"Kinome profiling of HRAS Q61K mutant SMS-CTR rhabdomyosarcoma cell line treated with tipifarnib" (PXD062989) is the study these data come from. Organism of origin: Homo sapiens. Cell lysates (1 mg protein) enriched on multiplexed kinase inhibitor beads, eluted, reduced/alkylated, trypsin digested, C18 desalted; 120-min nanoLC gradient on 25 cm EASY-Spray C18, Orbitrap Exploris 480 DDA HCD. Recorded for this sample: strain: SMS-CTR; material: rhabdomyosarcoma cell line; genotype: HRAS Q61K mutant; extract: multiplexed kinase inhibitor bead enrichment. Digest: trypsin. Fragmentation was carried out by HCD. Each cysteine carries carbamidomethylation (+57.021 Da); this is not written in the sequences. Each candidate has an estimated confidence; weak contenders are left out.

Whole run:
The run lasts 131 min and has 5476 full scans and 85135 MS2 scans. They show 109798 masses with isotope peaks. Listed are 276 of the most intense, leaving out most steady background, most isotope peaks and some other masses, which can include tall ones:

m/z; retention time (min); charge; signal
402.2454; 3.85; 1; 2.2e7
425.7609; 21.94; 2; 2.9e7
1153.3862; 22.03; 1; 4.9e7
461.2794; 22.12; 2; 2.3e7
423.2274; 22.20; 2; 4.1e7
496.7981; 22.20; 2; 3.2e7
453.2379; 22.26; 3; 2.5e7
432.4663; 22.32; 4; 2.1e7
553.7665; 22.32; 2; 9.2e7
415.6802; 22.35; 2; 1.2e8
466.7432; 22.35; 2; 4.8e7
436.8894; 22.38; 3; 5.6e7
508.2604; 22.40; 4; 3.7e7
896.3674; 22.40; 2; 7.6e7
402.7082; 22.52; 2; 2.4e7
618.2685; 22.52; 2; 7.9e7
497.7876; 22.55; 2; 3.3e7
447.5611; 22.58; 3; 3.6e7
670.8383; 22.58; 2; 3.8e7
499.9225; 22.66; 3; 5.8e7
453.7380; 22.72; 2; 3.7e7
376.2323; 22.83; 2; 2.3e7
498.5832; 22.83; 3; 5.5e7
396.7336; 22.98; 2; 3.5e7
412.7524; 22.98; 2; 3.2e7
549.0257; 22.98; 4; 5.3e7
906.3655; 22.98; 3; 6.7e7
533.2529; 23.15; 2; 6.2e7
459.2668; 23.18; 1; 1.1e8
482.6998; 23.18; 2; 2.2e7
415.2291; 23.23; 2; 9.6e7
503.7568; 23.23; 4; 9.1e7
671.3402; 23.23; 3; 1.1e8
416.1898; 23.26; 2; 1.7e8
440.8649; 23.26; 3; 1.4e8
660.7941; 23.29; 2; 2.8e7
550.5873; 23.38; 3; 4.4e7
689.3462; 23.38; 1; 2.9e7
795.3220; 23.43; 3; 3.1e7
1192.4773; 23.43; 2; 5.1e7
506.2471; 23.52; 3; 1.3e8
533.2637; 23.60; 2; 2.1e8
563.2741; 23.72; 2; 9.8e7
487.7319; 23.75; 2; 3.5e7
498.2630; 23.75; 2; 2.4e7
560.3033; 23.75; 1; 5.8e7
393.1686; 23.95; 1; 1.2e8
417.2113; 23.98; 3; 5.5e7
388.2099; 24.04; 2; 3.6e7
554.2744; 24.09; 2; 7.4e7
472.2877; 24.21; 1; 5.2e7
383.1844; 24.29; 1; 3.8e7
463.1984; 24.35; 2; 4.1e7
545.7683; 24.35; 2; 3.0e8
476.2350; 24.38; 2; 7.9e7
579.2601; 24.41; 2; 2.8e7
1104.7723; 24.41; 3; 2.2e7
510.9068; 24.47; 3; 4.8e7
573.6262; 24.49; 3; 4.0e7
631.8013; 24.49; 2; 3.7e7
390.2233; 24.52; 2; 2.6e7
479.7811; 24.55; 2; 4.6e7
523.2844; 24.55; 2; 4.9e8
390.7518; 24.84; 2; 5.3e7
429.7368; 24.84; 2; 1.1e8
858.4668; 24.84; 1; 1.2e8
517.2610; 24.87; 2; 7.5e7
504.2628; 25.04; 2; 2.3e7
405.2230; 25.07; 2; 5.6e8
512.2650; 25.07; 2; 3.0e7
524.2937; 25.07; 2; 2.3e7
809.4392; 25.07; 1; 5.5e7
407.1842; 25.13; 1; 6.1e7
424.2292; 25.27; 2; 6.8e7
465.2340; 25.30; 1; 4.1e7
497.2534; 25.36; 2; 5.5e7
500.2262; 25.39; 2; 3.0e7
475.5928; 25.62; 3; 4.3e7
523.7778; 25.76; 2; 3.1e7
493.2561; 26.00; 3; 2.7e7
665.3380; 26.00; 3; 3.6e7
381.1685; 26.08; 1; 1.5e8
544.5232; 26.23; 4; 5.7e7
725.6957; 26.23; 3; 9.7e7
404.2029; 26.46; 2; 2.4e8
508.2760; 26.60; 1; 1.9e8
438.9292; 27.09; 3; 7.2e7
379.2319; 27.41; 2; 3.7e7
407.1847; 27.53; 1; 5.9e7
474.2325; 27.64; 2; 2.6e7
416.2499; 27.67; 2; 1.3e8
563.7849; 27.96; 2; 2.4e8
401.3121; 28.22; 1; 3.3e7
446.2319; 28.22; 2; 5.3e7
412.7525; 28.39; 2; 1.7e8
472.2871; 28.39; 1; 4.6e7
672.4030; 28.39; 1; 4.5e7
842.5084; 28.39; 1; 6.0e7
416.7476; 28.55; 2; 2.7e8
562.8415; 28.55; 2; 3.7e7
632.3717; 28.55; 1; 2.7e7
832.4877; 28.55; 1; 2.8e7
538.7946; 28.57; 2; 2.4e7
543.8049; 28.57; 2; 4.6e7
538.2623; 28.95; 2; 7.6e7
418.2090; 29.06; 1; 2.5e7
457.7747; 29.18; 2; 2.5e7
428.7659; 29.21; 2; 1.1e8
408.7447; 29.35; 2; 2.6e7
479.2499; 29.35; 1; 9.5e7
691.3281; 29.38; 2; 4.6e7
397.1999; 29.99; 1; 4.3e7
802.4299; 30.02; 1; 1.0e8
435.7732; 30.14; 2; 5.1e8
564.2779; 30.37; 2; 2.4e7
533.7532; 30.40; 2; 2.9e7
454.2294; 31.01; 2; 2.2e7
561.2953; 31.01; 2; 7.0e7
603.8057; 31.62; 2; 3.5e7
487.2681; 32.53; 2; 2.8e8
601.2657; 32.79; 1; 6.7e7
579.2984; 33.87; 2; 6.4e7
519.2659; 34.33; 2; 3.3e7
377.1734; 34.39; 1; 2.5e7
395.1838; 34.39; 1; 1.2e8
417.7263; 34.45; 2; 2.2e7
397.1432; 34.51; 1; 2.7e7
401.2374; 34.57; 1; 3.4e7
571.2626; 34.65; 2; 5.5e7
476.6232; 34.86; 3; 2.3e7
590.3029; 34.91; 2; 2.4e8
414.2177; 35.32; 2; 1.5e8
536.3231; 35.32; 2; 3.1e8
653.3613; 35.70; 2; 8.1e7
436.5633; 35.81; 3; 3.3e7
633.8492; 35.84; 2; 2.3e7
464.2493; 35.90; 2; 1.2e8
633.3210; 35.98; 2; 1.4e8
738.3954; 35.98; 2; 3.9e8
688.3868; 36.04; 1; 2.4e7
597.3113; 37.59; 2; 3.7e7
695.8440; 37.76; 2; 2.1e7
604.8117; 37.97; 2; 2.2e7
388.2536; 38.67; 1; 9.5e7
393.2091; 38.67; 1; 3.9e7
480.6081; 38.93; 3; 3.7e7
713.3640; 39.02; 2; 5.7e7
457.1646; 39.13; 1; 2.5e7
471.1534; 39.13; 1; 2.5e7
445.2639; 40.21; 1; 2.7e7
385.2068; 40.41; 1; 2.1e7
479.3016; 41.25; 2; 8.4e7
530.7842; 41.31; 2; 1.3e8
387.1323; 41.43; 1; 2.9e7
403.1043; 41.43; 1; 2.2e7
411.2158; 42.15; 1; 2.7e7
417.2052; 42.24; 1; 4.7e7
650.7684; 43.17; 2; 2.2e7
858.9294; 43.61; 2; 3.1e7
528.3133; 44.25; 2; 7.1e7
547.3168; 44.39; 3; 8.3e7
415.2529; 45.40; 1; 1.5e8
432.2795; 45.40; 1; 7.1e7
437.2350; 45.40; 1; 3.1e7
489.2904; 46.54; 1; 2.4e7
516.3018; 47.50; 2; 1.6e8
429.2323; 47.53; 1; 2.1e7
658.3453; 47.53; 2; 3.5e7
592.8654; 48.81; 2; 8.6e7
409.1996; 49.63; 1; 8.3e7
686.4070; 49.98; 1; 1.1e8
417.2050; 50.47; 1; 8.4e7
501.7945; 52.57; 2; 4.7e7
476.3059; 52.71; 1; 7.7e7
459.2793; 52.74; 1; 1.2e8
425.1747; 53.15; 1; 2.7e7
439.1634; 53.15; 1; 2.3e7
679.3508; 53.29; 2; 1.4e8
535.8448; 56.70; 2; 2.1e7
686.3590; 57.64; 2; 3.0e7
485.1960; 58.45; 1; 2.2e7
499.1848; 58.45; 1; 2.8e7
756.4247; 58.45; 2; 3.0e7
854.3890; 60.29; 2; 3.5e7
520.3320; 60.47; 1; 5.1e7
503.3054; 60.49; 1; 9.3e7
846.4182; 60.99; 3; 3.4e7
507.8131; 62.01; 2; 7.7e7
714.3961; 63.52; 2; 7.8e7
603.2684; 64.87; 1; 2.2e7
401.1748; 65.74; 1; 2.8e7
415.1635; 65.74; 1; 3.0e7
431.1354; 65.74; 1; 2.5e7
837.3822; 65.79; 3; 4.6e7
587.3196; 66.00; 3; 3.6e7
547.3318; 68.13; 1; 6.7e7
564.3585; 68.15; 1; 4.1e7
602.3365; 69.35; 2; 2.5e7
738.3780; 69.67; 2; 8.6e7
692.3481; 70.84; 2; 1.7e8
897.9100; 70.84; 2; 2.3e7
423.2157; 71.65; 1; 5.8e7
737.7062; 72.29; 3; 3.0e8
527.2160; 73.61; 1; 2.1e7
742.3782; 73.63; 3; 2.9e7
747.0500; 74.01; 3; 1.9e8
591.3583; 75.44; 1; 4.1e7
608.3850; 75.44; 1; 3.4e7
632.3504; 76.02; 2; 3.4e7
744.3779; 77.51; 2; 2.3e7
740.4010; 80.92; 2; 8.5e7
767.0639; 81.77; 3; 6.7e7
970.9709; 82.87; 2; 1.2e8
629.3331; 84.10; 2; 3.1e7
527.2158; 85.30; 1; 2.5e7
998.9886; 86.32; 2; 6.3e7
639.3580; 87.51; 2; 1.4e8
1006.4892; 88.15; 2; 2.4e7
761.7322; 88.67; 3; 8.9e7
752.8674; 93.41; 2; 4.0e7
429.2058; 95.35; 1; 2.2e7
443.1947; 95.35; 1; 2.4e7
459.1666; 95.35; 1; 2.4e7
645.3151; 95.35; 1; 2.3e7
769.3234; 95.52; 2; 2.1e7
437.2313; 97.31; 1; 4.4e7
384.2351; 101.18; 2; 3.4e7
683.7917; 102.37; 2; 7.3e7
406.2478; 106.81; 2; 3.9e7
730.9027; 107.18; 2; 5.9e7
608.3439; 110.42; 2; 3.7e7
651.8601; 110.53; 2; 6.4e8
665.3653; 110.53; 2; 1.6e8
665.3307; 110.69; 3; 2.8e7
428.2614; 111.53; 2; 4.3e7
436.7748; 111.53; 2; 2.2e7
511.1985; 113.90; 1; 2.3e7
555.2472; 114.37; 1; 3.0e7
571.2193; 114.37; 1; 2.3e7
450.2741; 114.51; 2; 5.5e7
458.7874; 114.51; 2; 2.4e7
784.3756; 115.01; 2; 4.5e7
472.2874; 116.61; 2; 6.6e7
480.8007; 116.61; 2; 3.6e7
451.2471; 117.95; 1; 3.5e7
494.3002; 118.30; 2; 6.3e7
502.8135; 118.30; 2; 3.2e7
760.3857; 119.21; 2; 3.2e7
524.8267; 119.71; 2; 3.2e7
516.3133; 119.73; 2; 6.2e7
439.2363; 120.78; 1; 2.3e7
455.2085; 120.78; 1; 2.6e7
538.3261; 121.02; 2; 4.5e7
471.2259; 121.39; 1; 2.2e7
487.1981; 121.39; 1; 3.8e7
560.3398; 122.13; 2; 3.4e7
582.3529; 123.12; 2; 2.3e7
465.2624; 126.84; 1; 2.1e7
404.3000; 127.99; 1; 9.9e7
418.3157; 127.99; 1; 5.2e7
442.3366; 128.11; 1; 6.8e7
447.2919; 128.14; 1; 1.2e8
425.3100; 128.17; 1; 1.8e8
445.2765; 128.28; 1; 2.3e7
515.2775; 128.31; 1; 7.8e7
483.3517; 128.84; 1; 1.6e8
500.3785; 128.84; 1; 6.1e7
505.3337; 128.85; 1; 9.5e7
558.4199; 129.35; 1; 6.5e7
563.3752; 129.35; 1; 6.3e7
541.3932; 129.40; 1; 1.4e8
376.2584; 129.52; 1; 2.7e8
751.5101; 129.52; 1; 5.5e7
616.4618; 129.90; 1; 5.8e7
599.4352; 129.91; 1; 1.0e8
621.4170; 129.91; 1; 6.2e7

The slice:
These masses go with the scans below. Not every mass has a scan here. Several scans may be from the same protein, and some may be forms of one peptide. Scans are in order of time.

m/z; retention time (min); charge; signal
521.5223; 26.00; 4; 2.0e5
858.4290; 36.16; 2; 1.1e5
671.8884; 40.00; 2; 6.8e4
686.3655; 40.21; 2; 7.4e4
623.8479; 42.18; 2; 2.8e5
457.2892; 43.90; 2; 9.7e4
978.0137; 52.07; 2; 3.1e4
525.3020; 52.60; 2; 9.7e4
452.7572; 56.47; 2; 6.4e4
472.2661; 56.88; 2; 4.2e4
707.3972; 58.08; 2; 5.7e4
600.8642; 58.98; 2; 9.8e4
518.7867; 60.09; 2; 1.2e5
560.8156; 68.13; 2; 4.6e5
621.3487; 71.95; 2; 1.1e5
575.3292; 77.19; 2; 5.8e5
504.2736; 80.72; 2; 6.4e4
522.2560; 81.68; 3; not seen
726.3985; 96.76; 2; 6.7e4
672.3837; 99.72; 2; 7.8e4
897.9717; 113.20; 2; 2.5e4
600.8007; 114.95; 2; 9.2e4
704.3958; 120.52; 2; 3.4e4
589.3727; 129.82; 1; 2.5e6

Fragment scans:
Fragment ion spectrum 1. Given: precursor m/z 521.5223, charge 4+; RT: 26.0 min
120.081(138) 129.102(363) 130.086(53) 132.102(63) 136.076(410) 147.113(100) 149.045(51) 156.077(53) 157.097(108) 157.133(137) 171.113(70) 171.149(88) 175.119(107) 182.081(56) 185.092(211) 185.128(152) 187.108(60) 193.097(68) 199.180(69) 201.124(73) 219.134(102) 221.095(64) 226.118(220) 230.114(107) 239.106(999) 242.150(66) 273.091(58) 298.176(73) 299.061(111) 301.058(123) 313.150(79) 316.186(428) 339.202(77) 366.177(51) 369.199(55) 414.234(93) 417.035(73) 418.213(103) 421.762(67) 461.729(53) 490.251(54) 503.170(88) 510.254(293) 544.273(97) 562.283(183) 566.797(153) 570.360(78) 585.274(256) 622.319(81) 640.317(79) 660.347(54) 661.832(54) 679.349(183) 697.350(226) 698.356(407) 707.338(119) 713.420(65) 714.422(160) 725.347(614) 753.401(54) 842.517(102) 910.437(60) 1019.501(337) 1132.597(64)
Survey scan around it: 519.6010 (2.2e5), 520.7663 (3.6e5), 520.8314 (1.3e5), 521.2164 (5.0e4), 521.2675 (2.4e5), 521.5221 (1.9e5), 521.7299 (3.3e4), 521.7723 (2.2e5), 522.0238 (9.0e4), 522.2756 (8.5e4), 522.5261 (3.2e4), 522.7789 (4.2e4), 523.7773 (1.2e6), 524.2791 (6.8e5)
Suggested sequence: IATQPTNPQLPSHISEHGR [confident, 99%]
Protein: Mitogen-activated protein kinase kinase kinase 3 (MAP3K3, Q99759)
Assignments:
175.119,y1
369.199,y3
585.274,y5
698.356,y6
418.213,y7++
461.729,y8++
1019.501,y9
510.254,y9++
566.797,y10++
679.349,y12++
185.128,b2
414.234,b4
157.133,a2
298.176,int LPS
313.150,int PTN
339.202,int PQL
660.347,int PQLPSH

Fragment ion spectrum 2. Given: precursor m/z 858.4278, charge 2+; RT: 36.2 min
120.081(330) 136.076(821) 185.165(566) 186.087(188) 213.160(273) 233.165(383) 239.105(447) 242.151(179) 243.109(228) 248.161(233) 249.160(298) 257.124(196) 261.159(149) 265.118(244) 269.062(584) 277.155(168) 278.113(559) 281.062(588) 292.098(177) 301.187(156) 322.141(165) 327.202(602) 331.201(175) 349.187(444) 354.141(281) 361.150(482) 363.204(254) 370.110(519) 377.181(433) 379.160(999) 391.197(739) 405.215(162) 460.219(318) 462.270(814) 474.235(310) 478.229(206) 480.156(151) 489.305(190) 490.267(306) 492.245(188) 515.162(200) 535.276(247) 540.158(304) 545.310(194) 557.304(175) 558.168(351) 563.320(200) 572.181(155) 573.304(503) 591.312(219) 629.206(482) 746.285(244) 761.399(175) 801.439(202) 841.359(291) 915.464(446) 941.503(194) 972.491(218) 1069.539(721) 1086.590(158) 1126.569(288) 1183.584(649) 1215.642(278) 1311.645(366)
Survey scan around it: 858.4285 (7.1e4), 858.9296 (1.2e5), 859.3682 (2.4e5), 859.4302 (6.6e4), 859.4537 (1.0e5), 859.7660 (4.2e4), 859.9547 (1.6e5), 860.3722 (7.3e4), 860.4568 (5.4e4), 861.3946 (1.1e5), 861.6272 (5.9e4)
Suggested sequence: LYQGAGGPGPGGFGAQGPK [confident, 99%]
Protein: Heat shock 70 kDa protein 1A (HSPA1A, P0DMV8)
Assignments:
301.187,y3
557.304,y6
761.399,y8
915.464,y10
972.491,y11
1069.539,y12
535.276,y12++
1126.569,y13
1183.584,y14
1311.645,y16
277.155,b2
405.215,b3
478.229,y11-NH3++
249.160,a2
186.087,int GAG
243.109,int GAGG
257.124,int QGA
120.081,immonium F
136.076,immonium Y

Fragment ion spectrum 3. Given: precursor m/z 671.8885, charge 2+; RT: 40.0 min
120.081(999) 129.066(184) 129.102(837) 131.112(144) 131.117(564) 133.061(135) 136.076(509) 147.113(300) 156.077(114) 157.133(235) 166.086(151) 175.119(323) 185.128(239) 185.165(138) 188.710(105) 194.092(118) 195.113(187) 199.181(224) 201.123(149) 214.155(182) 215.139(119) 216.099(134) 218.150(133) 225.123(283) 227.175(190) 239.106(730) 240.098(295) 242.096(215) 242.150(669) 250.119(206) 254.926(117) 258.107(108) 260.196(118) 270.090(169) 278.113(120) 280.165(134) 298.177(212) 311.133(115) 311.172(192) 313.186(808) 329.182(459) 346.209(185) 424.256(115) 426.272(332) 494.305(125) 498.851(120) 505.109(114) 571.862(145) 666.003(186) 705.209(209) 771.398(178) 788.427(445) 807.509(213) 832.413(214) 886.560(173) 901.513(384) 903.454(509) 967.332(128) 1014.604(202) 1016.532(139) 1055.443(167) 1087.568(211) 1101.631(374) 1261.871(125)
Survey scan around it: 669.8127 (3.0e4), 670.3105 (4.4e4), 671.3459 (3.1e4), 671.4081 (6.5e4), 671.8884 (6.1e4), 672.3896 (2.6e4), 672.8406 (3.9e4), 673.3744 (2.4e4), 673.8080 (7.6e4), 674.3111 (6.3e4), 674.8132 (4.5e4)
Suggested sequence: LQSLISNQIQAK [confident, 99%]
Protein: Importin-8 (IPO8, O15397)
Assignments:
147.113,y1
218.150,y2
346.209,y3
788.427,y7
901.513,y8
1014.604,y9
1101.631,y10
242.150,b2
329.182,b3
129.102,y1-H2O
201.123,y2-NH3
771.398,y7-NH3
225.123,b2-NH3
311.172,b3-H2O
424.256,b4-H2O
214.155,a2
313.186,int IQA

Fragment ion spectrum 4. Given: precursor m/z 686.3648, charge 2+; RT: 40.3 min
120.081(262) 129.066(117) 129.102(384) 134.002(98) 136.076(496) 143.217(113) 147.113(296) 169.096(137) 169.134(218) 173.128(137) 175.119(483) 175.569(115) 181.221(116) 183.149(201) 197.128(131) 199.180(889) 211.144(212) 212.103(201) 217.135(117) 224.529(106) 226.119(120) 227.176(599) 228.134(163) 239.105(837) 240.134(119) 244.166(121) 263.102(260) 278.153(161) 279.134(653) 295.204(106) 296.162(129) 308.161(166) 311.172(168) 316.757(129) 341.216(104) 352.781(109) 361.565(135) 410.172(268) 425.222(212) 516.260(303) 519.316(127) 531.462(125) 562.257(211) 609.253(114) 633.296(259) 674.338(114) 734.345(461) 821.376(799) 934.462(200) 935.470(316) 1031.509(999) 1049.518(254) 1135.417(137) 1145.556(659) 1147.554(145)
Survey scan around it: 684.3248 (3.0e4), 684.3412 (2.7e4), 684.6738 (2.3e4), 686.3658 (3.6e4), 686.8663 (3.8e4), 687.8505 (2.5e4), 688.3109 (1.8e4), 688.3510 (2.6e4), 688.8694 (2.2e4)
Suggested sequence: IINPLSTAGNSER [confident, 99%]
Protein: Receptor-interacting serine/threonine-protein kinase 2 (RIPK2, O43353)
Assignments:
175.119,y1
562.257,y5
633.296,y6
734.345,y7
821.376,y8
934.462,y9
1031.509,y10
516.260,y10++
1145.556,y11
227.176,b2
341.216,b3
199.180,a2
129.066,int AG
183.149,int PL-CO
211.144,int PL
212.103,int NP
228.134,int IN

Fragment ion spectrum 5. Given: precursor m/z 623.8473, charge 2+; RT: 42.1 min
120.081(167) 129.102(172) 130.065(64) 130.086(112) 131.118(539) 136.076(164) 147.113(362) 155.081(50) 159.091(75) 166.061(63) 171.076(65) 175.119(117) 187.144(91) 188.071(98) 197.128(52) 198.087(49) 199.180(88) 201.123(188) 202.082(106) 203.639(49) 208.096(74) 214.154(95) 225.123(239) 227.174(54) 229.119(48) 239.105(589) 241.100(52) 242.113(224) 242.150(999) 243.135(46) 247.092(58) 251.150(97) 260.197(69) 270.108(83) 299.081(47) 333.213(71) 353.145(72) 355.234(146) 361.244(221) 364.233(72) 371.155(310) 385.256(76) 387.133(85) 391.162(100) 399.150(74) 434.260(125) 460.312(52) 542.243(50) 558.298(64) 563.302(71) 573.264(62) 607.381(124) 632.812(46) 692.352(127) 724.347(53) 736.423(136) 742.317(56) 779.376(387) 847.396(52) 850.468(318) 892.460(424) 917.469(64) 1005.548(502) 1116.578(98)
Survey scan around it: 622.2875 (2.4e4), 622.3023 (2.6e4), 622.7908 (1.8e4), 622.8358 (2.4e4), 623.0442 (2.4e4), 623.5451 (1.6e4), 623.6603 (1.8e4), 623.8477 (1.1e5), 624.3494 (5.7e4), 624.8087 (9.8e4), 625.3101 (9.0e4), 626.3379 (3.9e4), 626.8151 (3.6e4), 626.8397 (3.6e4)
Suggested sequence: LQILSEETSVK [confident, 99%]
Protein: Interferon-induced, double-stranded RNA-activated protein kinase (EIF2AK2, P19525)
Assignments:
147.113,y1
333.213,y3
434.260,y4
563.302,y5
779.376,y7
892.460,y8
1005.548,y9
242.150,b2
355.234,b3
129.102,y1-H2O
130.086,y1-NH3
1116.578,y10-NH3
558.298,y10-H2O++
225.123,b2-NH3
214.154,a2
199.180,int IL-CO
201.123,int LS
227.174,int IL

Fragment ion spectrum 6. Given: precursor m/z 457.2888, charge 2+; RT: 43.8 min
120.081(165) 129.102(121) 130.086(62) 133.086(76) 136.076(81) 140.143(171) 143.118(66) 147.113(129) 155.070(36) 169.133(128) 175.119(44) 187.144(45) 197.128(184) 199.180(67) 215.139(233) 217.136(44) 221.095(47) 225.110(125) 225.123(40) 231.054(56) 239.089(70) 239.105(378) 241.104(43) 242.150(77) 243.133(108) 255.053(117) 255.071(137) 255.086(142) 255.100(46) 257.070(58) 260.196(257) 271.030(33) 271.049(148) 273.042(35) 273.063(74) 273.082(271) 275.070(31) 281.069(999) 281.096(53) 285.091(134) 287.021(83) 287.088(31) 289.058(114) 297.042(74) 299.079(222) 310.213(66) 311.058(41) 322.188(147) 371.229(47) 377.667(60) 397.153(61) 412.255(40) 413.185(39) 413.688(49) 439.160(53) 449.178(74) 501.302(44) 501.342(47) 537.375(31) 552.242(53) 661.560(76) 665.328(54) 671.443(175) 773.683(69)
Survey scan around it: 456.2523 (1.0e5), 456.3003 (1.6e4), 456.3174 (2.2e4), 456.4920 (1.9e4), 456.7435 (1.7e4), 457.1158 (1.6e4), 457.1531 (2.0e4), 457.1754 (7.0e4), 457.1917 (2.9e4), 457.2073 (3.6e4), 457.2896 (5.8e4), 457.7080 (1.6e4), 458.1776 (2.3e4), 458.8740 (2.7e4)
Suggested sequence: LEAVIQLK [probable, 95%]
Protein: Receptor-interacting serine/threonine-protein kinase 2 (RIPK2, O43353)
Assignments:
147.113,y1
260.196,y2
501.342,y4
671.443,y6
243.133,b2
129.102,y1-H2O
130.086,y1-NH3
371.229,y3-NH3
225.123,b2-H2O
215.139,a2

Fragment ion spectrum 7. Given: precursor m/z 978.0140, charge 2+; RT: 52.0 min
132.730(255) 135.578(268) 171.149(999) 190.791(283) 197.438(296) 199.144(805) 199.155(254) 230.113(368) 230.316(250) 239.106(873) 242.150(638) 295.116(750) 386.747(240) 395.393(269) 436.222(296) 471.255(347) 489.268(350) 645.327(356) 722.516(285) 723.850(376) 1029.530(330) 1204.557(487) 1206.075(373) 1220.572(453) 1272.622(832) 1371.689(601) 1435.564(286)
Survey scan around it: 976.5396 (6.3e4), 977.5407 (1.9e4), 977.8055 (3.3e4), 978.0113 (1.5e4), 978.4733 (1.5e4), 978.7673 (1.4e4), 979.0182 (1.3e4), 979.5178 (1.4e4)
Suggested sequence: LQTQLVDQLQQQEAQGK [probable, 90%]
Protein: Golgin subfamily A member 2 (GOLGA2, Q08379)
Assignments:
1029.530,y9
1272.622,y11
1371.689,y12
242.150,b2
471.255,b4

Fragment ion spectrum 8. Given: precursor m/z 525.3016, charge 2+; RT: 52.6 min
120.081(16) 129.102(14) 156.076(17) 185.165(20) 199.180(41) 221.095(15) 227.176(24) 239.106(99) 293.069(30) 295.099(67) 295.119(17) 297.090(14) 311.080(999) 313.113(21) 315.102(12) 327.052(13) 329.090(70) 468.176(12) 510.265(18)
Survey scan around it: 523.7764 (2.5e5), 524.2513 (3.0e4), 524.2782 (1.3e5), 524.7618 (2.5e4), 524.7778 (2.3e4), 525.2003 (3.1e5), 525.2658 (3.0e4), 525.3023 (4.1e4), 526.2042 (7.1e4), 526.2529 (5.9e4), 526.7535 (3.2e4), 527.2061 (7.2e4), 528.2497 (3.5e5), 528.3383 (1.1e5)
Suggested sequence: LLAELPASVH [possible, 50%]
Protein: Flotillin-2 (FLOT2, Q14254), if the peptide is right
Assignments:
156.076,y1
510.265,y5
227.176,b2
199.180,a2

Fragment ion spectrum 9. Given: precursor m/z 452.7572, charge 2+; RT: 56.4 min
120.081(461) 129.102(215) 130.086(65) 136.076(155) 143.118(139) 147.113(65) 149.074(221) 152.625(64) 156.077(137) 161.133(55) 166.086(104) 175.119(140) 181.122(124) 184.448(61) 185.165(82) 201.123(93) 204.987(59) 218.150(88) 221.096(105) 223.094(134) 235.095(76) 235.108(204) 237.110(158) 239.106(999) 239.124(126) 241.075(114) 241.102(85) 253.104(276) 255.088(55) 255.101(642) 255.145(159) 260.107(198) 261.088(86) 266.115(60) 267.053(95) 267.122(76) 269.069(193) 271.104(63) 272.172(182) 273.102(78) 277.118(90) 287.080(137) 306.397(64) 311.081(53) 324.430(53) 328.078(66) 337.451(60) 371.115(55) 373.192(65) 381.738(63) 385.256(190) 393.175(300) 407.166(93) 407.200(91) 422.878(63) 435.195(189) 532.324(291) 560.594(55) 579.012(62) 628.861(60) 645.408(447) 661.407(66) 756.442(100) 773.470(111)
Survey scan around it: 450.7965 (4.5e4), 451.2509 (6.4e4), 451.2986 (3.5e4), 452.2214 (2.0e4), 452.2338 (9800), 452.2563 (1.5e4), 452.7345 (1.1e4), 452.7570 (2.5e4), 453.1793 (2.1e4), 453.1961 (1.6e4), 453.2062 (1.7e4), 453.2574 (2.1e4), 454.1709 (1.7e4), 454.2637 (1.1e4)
Suggested sequence: MQIFLPR [confident, 99%]
Protein: Importin-8 (IPO8, O15397)
Assignments:
175.119,y1
272.172,y2
385.256,y3
532.324,y4
645.408,y5
773.470,y6
260.107,b2
373.192,b3
255.145,y2-NH3
756.442,y6-NH3
120.081,immonium F

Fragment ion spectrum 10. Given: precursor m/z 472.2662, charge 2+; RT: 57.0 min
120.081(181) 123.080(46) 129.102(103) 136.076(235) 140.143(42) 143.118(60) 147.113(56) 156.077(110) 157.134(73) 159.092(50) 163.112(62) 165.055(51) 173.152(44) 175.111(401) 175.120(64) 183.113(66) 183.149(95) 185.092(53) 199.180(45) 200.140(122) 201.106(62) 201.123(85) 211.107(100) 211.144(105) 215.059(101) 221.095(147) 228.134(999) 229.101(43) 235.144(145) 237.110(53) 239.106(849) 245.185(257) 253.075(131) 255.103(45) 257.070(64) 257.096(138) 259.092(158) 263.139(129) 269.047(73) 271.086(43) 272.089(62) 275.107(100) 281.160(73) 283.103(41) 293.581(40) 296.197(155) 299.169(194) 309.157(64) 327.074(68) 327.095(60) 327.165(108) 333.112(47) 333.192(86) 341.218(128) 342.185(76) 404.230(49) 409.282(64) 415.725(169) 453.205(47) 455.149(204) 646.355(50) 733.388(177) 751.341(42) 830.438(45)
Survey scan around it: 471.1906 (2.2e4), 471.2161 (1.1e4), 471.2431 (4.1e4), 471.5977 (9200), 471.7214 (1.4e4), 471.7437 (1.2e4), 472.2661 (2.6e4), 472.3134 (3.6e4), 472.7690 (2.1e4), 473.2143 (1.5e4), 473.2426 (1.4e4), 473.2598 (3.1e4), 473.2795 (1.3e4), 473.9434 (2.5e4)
Suggested sequence: LPSLEAWK [probable, 85%]
Protein: D-3-phosphoglycerate dehydrogenase (PHGDH, O43175)
Assignments:
147.113,y1
333.192,y2
404.230,y3
646.355,y5
733.388,y6
830.438,y7
415.725,y7++
211.144,b2
129.102,y1-H2O
183.149,a2
159.092,immonium W

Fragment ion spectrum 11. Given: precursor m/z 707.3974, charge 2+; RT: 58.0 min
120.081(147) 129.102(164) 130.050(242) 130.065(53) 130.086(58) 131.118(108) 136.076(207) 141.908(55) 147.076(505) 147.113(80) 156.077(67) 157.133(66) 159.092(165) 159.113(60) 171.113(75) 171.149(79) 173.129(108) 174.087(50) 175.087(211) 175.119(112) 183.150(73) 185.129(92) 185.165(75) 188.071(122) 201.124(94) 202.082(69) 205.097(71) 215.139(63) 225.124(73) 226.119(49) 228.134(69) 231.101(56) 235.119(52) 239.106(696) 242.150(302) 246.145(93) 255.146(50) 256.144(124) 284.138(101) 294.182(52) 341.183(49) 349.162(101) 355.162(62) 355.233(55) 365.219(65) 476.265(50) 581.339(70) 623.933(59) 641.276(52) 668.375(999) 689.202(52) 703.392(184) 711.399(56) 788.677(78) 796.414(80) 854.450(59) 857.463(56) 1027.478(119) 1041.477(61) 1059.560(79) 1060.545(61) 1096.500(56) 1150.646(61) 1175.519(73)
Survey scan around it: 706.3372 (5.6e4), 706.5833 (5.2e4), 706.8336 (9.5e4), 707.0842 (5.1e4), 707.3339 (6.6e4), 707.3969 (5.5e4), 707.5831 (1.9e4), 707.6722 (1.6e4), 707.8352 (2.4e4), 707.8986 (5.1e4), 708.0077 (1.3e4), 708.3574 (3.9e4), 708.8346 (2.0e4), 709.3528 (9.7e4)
Suggested sequence: IQLPHNPGPITVQ [confident, 99%]
Protein: Importin-8 (IPO8, O15397)
Assignments:
147.076,y1
246.145,y2
711.399,y7
1059.560,y10
242.150,b2
355.233,b3
703.392,b6
857.463,b8
130.050,y1-NH3
228.134,y2-H2O
225.124,b2-NH3
1150.646,b11-H2O
349.162,int PHN
365.219,int PGPI
476.265,int QLPH

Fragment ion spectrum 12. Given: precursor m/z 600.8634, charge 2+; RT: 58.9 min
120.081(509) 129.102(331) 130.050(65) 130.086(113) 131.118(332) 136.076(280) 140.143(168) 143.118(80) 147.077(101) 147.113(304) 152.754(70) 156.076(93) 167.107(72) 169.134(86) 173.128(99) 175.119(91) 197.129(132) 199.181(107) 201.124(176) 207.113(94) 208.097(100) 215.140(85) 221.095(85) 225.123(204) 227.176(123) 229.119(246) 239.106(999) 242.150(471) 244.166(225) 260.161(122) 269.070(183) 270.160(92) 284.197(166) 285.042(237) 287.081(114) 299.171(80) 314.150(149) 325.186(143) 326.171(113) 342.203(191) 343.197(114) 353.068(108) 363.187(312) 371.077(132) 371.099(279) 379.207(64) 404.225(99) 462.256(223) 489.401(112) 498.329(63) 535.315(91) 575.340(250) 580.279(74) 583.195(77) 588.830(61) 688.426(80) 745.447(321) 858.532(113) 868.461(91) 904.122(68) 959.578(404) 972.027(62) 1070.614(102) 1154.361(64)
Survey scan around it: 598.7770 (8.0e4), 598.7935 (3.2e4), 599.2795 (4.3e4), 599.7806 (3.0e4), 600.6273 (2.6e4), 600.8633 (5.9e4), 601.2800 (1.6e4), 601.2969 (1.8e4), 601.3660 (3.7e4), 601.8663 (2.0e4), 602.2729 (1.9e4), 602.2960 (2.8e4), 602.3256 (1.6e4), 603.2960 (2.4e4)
Suggested sequence: IQTIGILVSEK [confident, 99%]
Protein: Golgin subfamily A member 2 (GOLGA2, Q08379)
Assignments:
147.113,y1
363.187,y3
462.256,y4
575.340,y5
688.426,y6
745.447,y7
858.532,y8
959.578,y9
242.150,b2
343.197,b3
129.102,y1-H2O
130.086,y1-NH3
1070.614,y10-NH3
535.315,y10-H2O++
225.123,b2-NH3
325.186,b3-H2O
326.171,b3-NH3
284.197,int IGI

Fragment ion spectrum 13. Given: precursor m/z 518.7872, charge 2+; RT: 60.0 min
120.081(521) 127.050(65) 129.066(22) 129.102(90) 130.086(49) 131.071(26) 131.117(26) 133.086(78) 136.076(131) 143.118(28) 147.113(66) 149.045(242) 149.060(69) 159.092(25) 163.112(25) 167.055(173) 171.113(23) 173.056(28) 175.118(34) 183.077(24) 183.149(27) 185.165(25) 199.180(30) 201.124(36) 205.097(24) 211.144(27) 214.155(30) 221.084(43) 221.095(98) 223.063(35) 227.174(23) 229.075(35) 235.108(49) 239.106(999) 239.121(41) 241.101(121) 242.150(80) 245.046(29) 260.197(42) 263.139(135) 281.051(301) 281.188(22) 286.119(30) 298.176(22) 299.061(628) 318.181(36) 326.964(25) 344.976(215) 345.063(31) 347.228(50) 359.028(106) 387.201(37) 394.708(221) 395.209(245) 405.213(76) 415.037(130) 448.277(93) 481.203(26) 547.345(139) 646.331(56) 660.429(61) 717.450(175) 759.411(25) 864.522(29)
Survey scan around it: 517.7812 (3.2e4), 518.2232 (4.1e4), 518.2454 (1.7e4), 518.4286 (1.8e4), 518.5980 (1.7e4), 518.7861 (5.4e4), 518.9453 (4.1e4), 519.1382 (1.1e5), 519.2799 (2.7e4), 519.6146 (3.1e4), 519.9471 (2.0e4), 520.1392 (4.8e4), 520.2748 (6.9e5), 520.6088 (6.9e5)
Suggested sequence: GDFGLVTSLK [confident, 99%]
Protein: Interferon-induced, double-stranded RNA-activated protein kinase (EIF2AK2, P19525)
Assignments:
147.113,y1
260.197,y2
347.228,y3
448.277,y4
547.345,y5
660.429,y6
717.450,y7
864.522,y8
173.056,b2
129.102,y1-H2O
130.086,y1-NH3
120.081,immonium F

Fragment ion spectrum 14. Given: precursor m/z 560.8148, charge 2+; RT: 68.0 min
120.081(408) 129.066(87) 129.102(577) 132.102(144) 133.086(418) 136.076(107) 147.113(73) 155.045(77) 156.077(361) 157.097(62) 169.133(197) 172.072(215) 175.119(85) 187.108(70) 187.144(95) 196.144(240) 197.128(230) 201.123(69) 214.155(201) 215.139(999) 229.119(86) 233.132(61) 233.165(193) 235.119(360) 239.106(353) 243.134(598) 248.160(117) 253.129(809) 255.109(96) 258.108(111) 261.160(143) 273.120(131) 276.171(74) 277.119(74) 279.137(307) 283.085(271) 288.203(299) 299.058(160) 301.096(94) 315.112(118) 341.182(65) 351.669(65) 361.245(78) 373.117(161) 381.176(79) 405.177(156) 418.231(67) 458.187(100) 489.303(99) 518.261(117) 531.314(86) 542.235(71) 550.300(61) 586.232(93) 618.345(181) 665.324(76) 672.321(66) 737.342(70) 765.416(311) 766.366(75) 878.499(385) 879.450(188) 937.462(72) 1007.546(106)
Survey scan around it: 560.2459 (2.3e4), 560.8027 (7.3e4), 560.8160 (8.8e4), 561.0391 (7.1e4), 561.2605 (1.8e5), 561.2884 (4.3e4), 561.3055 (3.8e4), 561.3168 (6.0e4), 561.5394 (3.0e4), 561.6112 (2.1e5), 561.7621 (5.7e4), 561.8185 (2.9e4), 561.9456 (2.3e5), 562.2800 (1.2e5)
Suggested sequence: LELFEQITK [confident, 99%]
Protein: Interferon-induced, double-stranded RNA-activated protein kinase (EIF2AK2, P19525)
Assignments:
147.113,y1
248.160,y2
361.245,y3
489.303,y4
618.345,y5
765.416,y6
878.499,y7
1007.546,y8
243.134,b2
129.102,y1-H2O
215.139,a2
405.177,int FEQ
518.261,int LFEQ
120.081,immonium F

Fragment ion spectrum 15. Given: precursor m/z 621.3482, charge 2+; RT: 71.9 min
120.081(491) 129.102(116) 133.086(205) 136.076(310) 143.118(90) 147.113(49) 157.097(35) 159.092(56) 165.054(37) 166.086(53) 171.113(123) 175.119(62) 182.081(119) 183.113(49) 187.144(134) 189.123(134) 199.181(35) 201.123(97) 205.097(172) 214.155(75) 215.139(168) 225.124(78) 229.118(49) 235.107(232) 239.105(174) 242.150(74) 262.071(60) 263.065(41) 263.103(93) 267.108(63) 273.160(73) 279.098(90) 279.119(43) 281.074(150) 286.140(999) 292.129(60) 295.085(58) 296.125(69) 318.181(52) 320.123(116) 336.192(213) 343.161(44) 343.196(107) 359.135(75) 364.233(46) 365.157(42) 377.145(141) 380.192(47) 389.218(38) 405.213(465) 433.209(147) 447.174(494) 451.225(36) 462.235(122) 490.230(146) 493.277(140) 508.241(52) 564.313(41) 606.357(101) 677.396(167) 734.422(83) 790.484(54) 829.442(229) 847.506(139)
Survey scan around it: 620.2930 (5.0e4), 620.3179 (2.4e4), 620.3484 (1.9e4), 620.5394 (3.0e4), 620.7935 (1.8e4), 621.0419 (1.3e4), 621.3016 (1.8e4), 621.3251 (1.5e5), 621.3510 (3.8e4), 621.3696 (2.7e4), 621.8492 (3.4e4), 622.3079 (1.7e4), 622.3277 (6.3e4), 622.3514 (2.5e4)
Suggested sequence: ILHEIALGVNY [probable, 95%]
Protein: Receptor-interacting serine/threonine-protein kinase 2 (RIPK2, O43353)
Assignments:
182.081,y1
296.125,y2
364.233,b3
493.277,b4
606.357,b5
677.396,b6
790.484,b7
847.506,b8
279.098,y2-NH3
199.181,a2
136.076,immonium Y

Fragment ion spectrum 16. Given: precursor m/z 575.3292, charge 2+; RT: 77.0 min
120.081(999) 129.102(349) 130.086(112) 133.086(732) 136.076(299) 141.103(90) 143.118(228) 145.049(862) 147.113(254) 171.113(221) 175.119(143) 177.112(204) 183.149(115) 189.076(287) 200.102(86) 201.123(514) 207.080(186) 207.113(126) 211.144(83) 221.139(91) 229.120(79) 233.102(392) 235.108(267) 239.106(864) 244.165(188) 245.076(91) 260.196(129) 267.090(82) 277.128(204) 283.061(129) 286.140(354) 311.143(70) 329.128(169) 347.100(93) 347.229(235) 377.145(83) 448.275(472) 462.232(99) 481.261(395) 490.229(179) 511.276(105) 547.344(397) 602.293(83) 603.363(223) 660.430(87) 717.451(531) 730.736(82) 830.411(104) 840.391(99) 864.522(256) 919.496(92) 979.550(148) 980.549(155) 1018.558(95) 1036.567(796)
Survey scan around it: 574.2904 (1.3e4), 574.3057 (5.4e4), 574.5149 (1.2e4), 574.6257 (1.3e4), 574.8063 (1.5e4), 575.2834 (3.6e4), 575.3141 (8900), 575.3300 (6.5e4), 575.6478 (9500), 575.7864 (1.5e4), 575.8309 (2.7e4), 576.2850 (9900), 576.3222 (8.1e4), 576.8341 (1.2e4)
Compared with scan 13, this peptide measures about 113.08 Da heavier. The peaks in common include that scan's y1, y2, y3, y4, y5, y6, y7 and y8. Shifted by that mass: that scan's b2 to 286.140 (b3 here).
Suggested sequence: IGDFGLVTSLK [confident, 99%]
Protein: Interferon-induced, double-stranded RNA-activated protein kinase (EIF2AK2, P19525)
Assignments:
147.113,y1
260.196,y2
347.229,y3
448.275,y4
547.344,y5
660.430,y6
717.451,y7
864.522,y8
979.550,y9
1036.567,y10
171.113,b2
286.140,b3
490.229,b5
129.102,y1-H2O
130.086,y1-NH3
1018.558,y10-H2O
143.118,a2
462.232,a5
377.145,int GDFG
120.081,immonium F
980.549,y9 isotope

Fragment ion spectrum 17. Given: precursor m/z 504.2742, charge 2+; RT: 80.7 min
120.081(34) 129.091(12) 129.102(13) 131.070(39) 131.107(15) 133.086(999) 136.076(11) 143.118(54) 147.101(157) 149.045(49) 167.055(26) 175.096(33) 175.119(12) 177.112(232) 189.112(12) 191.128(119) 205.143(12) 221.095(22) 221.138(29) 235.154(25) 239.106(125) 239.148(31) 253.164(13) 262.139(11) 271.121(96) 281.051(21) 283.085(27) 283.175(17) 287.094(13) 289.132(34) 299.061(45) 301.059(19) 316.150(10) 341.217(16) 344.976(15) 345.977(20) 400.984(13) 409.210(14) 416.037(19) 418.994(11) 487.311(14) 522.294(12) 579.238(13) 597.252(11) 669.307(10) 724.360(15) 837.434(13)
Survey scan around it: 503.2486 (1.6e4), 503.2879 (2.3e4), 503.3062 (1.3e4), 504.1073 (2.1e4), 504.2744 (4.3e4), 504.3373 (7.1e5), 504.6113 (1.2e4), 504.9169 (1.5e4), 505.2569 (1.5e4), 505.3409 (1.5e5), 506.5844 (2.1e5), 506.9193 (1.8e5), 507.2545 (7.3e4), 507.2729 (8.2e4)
Suggested sequence: GIISDIFDK [probable, 85%]
Protein: Interferon-induced, double-stranded RNA-activated protein kinase (EIF2AK2, P19525)
Assignments:
262.139,y2
409.210,y3
522.294,y4
724.360,y6
837.434,y7
129.102,y1-H2O
143.118,a2
120.081,immonium F

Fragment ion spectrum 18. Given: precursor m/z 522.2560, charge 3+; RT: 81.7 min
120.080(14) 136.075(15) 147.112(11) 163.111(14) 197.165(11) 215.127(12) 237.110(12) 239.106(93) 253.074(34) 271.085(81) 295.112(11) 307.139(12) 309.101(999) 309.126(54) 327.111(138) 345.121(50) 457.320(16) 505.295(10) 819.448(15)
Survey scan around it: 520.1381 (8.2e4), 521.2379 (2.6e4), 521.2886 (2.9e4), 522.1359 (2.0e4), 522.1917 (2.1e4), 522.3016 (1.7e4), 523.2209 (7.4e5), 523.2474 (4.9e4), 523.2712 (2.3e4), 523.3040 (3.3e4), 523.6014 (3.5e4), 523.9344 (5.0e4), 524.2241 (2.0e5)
Suggested sequence: unidentified

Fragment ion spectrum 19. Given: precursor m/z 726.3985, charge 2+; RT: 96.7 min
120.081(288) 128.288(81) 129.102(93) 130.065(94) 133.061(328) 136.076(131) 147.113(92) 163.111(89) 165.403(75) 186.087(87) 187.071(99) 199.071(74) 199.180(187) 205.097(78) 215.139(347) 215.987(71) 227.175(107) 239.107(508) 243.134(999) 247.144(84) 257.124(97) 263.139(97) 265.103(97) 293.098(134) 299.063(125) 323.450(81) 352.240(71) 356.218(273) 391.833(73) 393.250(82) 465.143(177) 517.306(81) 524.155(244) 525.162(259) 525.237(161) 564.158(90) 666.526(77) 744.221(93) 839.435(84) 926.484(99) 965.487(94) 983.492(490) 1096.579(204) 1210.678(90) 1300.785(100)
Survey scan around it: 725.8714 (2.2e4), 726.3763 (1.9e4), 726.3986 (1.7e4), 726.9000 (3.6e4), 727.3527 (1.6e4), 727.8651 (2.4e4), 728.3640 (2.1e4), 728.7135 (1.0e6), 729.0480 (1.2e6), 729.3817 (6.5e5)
Suggested sequence: IELIGSGGFGQVFK [confident, 99%]
Protein: Interferon-induced, double-stranded RNA-activated protein kinase (EIF2AK2, P19525)
Assignments:
147.113,y1
393.250,y3
839.435,y8
983.492,y10
1096.579,y11
243.134,b2
356.218,b3
129.102,y1-H2O
965.487,y10-H2O
215.139,a2
186.087,int GQ
199.180,int LI-CO
205.097,int GF
227.175,int LI
247.144,int VF
120.081,immonium F

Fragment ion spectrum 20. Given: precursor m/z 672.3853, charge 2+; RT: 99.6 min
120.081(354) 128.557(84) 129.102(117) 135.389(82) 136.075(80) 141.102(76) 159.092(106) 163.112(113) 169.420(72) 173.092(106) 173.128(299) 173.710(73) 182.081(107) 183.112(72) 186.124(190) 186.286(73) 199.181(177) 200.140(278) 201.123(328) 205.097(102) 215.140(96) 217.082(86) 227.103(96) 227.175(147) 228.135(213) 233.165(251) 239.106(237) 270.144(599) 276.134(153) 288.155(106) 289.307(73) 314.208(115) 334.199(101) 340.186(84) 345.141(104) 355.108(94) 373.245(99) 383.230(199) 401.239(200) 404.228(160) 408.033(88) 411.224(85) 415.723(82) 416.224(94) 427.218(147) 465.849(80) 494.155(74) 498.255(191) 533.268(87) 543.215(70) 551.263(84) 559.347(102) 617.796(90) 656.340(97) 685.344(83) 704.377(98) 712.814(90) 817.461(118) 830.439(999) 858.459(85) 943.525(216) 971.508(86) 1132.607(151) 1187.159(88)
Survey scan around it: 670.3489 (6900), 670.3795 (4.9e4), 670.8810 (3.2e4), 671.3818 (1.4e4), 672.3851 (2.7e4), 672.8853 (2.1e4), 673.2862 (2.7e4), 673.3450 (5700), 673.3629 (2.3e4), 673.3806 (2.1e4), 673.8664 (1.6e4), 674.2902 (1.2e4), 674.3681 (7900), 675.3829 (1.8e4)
Relative to scan 10, the neutral mass is about 400.24 Da heavier. Shared peaks include scan 10's y3, y7 and y7++.
Suggested sequence: ISSLLPSLEAWK [confident, 99%]
Protein: D-3-phosphoglycerate dehydrogenase (PHGDH, O43175)
Assignments:
404.228,y3
533.268,y4
830.439,y7
415.723,y7++
943.525,y8
201.123,b2
288.155,b3
401.239,b4
129.102,y1-H2O
183.112,b2-H2O
270.144,b3-H2O
383.230,b4-H2O
173.128,a2
373.245,a4
314.208,int SLL
427.218,int PSLE
498.255,int PSLEA
159.092,immonium W

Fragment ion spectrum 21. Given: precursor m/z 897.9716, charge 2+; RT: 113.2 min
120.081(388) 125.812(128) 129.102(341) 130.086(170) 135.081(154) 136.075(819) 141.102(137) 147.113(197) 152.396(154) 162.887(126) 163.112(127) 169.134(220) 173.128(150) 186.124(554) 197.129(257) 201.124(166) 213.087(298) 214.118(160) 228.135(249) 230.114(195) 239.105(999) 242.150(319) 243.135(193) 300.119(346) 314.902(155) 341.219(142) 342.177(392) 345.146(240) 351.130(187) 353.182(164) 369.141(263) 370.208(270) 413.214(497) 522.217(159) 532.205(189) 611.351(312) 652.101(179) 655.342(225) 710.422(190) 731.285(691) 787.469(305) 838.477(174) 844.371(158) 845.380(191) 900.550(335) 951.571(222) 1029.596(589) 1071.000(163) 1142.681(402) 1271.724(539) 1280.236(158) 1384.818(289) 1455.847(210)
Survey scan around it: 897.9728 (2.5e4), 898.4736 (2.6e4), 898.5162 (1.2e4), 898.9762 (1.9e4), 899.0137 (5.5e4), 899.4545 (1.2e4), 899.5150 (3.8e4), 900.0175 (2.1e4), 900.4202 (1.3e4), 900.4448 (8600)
Suggested sequence: IQQQIVQLLPDSSYY [confident, 99%]
Protein: Importin-8 (IPO8, O15397)
Assignments:
345.146,y2
731.285,y6
844.371,y7
242.150,b2
370.208,b3
611.351,b5
710.422,b6
838.477,b7
951.571,b8
353.182,b3-NH3
300.119,int PDS
341.219,int QIV
136.075,immonium Y

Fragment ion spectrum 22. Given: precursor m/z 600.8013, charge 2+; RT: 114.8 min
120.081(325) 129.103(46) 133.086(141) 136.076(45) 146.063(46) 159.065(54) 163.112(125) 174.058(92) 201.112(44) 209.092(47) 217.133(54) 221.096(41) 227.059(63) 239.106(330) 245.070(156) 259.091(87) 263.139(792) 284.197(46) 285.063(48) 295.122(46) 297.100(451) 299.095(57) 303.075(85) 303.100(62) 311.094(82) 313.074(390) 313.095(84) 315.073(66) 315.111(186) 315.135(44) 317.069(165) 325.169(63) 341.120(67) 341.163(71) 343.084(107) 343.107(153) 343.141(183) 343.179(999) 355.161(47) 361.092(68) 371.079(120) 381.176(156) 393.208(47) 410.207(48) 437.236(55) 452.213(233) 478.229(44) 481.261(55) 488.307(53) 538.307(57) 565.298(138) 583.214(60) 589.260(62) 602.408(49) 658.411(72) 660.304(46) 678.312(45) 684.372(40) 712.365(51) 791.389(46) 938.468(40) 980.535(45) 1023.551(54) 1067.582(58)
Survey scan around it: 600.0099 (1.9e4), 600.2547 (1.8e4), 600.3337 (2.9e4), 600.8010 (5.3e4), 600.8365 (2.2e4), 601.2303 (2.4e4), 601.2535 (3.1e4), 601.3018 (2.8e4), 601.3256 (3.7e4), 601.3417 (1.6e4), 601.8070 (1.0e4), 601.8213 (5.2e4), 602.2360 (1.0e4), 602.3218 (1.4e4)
Suggested sequence: EPPPGEAIFPF [likely, 70%]
Protein: Importin-8 (IPO8, O15397), if the peptide is right
Assignments:
263.139,y2
410.207,y3
478.229,b5
678.312,b7
791.389,b8
938.468,b9
209.092,b2-H2O
589.260,b6-H2O
660.304,b7-H2O
120.081,immonium F

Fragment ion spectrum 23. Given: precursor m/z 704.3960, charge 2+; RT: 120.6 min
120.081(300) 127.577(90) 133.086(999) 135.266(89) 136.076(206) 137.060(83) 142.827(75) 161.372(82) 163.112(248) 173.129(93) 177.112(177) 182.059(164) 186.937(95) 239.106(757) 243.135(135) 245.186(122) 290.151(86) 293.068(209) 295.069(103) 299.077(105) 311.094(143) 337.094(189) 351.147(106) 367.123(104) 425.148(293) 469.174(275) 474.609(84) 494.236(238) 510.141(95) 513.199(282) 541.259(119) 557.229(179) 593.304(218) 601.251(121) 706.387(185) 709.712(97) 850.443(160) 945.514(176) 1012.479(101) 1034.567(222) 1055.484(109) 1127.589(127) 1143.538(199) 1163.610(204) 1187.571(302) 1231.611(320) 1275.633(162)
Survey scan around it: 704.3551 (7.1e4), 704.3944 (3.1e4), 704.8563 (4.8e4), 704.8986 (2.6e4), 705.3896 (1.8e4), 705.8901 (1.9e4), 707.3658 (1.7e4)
Suggested sequence: DGALHVIGSLAEIL [probable, 90%]
Protein: Importin-8 (IPO8, O15397)
Assignments:
245.186,y2
494.236,b5
593.304,b6
706.387,b7
850.443,b9
1034.567,b11
1163.610,b12
945.514,b10-H2O

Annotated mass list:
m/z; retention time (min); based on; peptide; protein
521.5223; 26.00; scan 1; IATQPTNPQLPSHISEHGR; MAP3K3
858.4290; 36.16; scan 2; LYQGAGGPGPGGFGAQGPK; HSPA1A
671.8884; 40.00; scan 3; LQSLISNQIQAK; IPO8
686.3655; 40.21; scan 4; IINPLSTAGNSER; RIPK2
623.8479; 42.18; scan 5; LQILSEETSVK; EIF2AK2
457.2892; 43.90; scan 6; LEAVIQLK; RIPK2
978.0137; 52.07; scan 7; LQTQLVDQLQQQEAQGK; GOLGA2
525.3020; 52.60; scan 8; LLAELPASVH (uncertain); FLOT2, if the peptide is right
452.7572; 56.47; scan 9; MQIFLPR; IPO8
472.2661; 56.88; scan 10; LPSLEAWK; PHGDH
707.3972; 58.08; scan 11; IQLPHNPGPITVQ; IPO8
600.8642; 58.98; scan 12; IQTIGILVSEK; GOLGA2
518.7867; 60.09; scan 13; GDFGLVTSLK; EIF2AK2
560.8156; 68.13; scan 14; LELFEQITK; EIF2AK2
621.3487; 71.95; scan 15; ILHEIALGVNY; RIPK2
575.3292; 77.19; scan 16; IGDFGLVTSLK; EIF2AK2
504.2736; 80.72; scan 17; GIISDIFDK; EIF2AK2
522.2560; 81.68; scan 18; unknown; -
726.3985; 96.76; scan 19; IELIGSGGFGQVFK; EIF2AK2
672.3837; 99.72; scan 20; ISSLLPSLEAWK; PHGDH
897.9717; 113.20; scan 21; IQQQIVQLLPDSSYY; IPO8
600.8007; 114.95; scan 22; EPPPGEAIFPF (uncertain); IPO8, if the peptide is right
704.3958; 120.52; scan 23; DGALHVIGSLAEIL; IPO8
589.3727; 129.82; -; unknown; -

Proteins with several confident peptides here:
- Scans 3, 9, 11, 21 and 23: 5 peptides of Importin-8 (IPO8, O15397). These scans cover residues 175-196, 431-444, 522-533 and 804-816 of its 1037 residues. Scan 22 may belong here too.
- Scans 4, 6 and 15: 3 peptides of Receptor-interacting serine/threonine-protein kinase 2 (RIPK2, O43353). These scans cover residues 124-134, 303-310 and 418-430 of its 540 residues.
- Scans 5, 13, 14, 16, 17 and 19: 6 peptides of Interferon-induced, double-stranded RNA-activated protein kinase (EIF2AK2, P19525). These scans cover residues 163-173, 270-283, 392-400, 430-440 and 501-509 of its 551 residues.
- Scans 7 and 12: 2 peptides of Golgin subfamily A member 2 (GOLGA2, Q08379). These scans cover residues 220-230 and 642-658 of its 1002 residues.
- Scans 10 and 20: 2 peptides of D-3-phosphoglycerate dehydrogenase (PHGDH, O43175). These scans cover residues 511-522 of its 533 residues.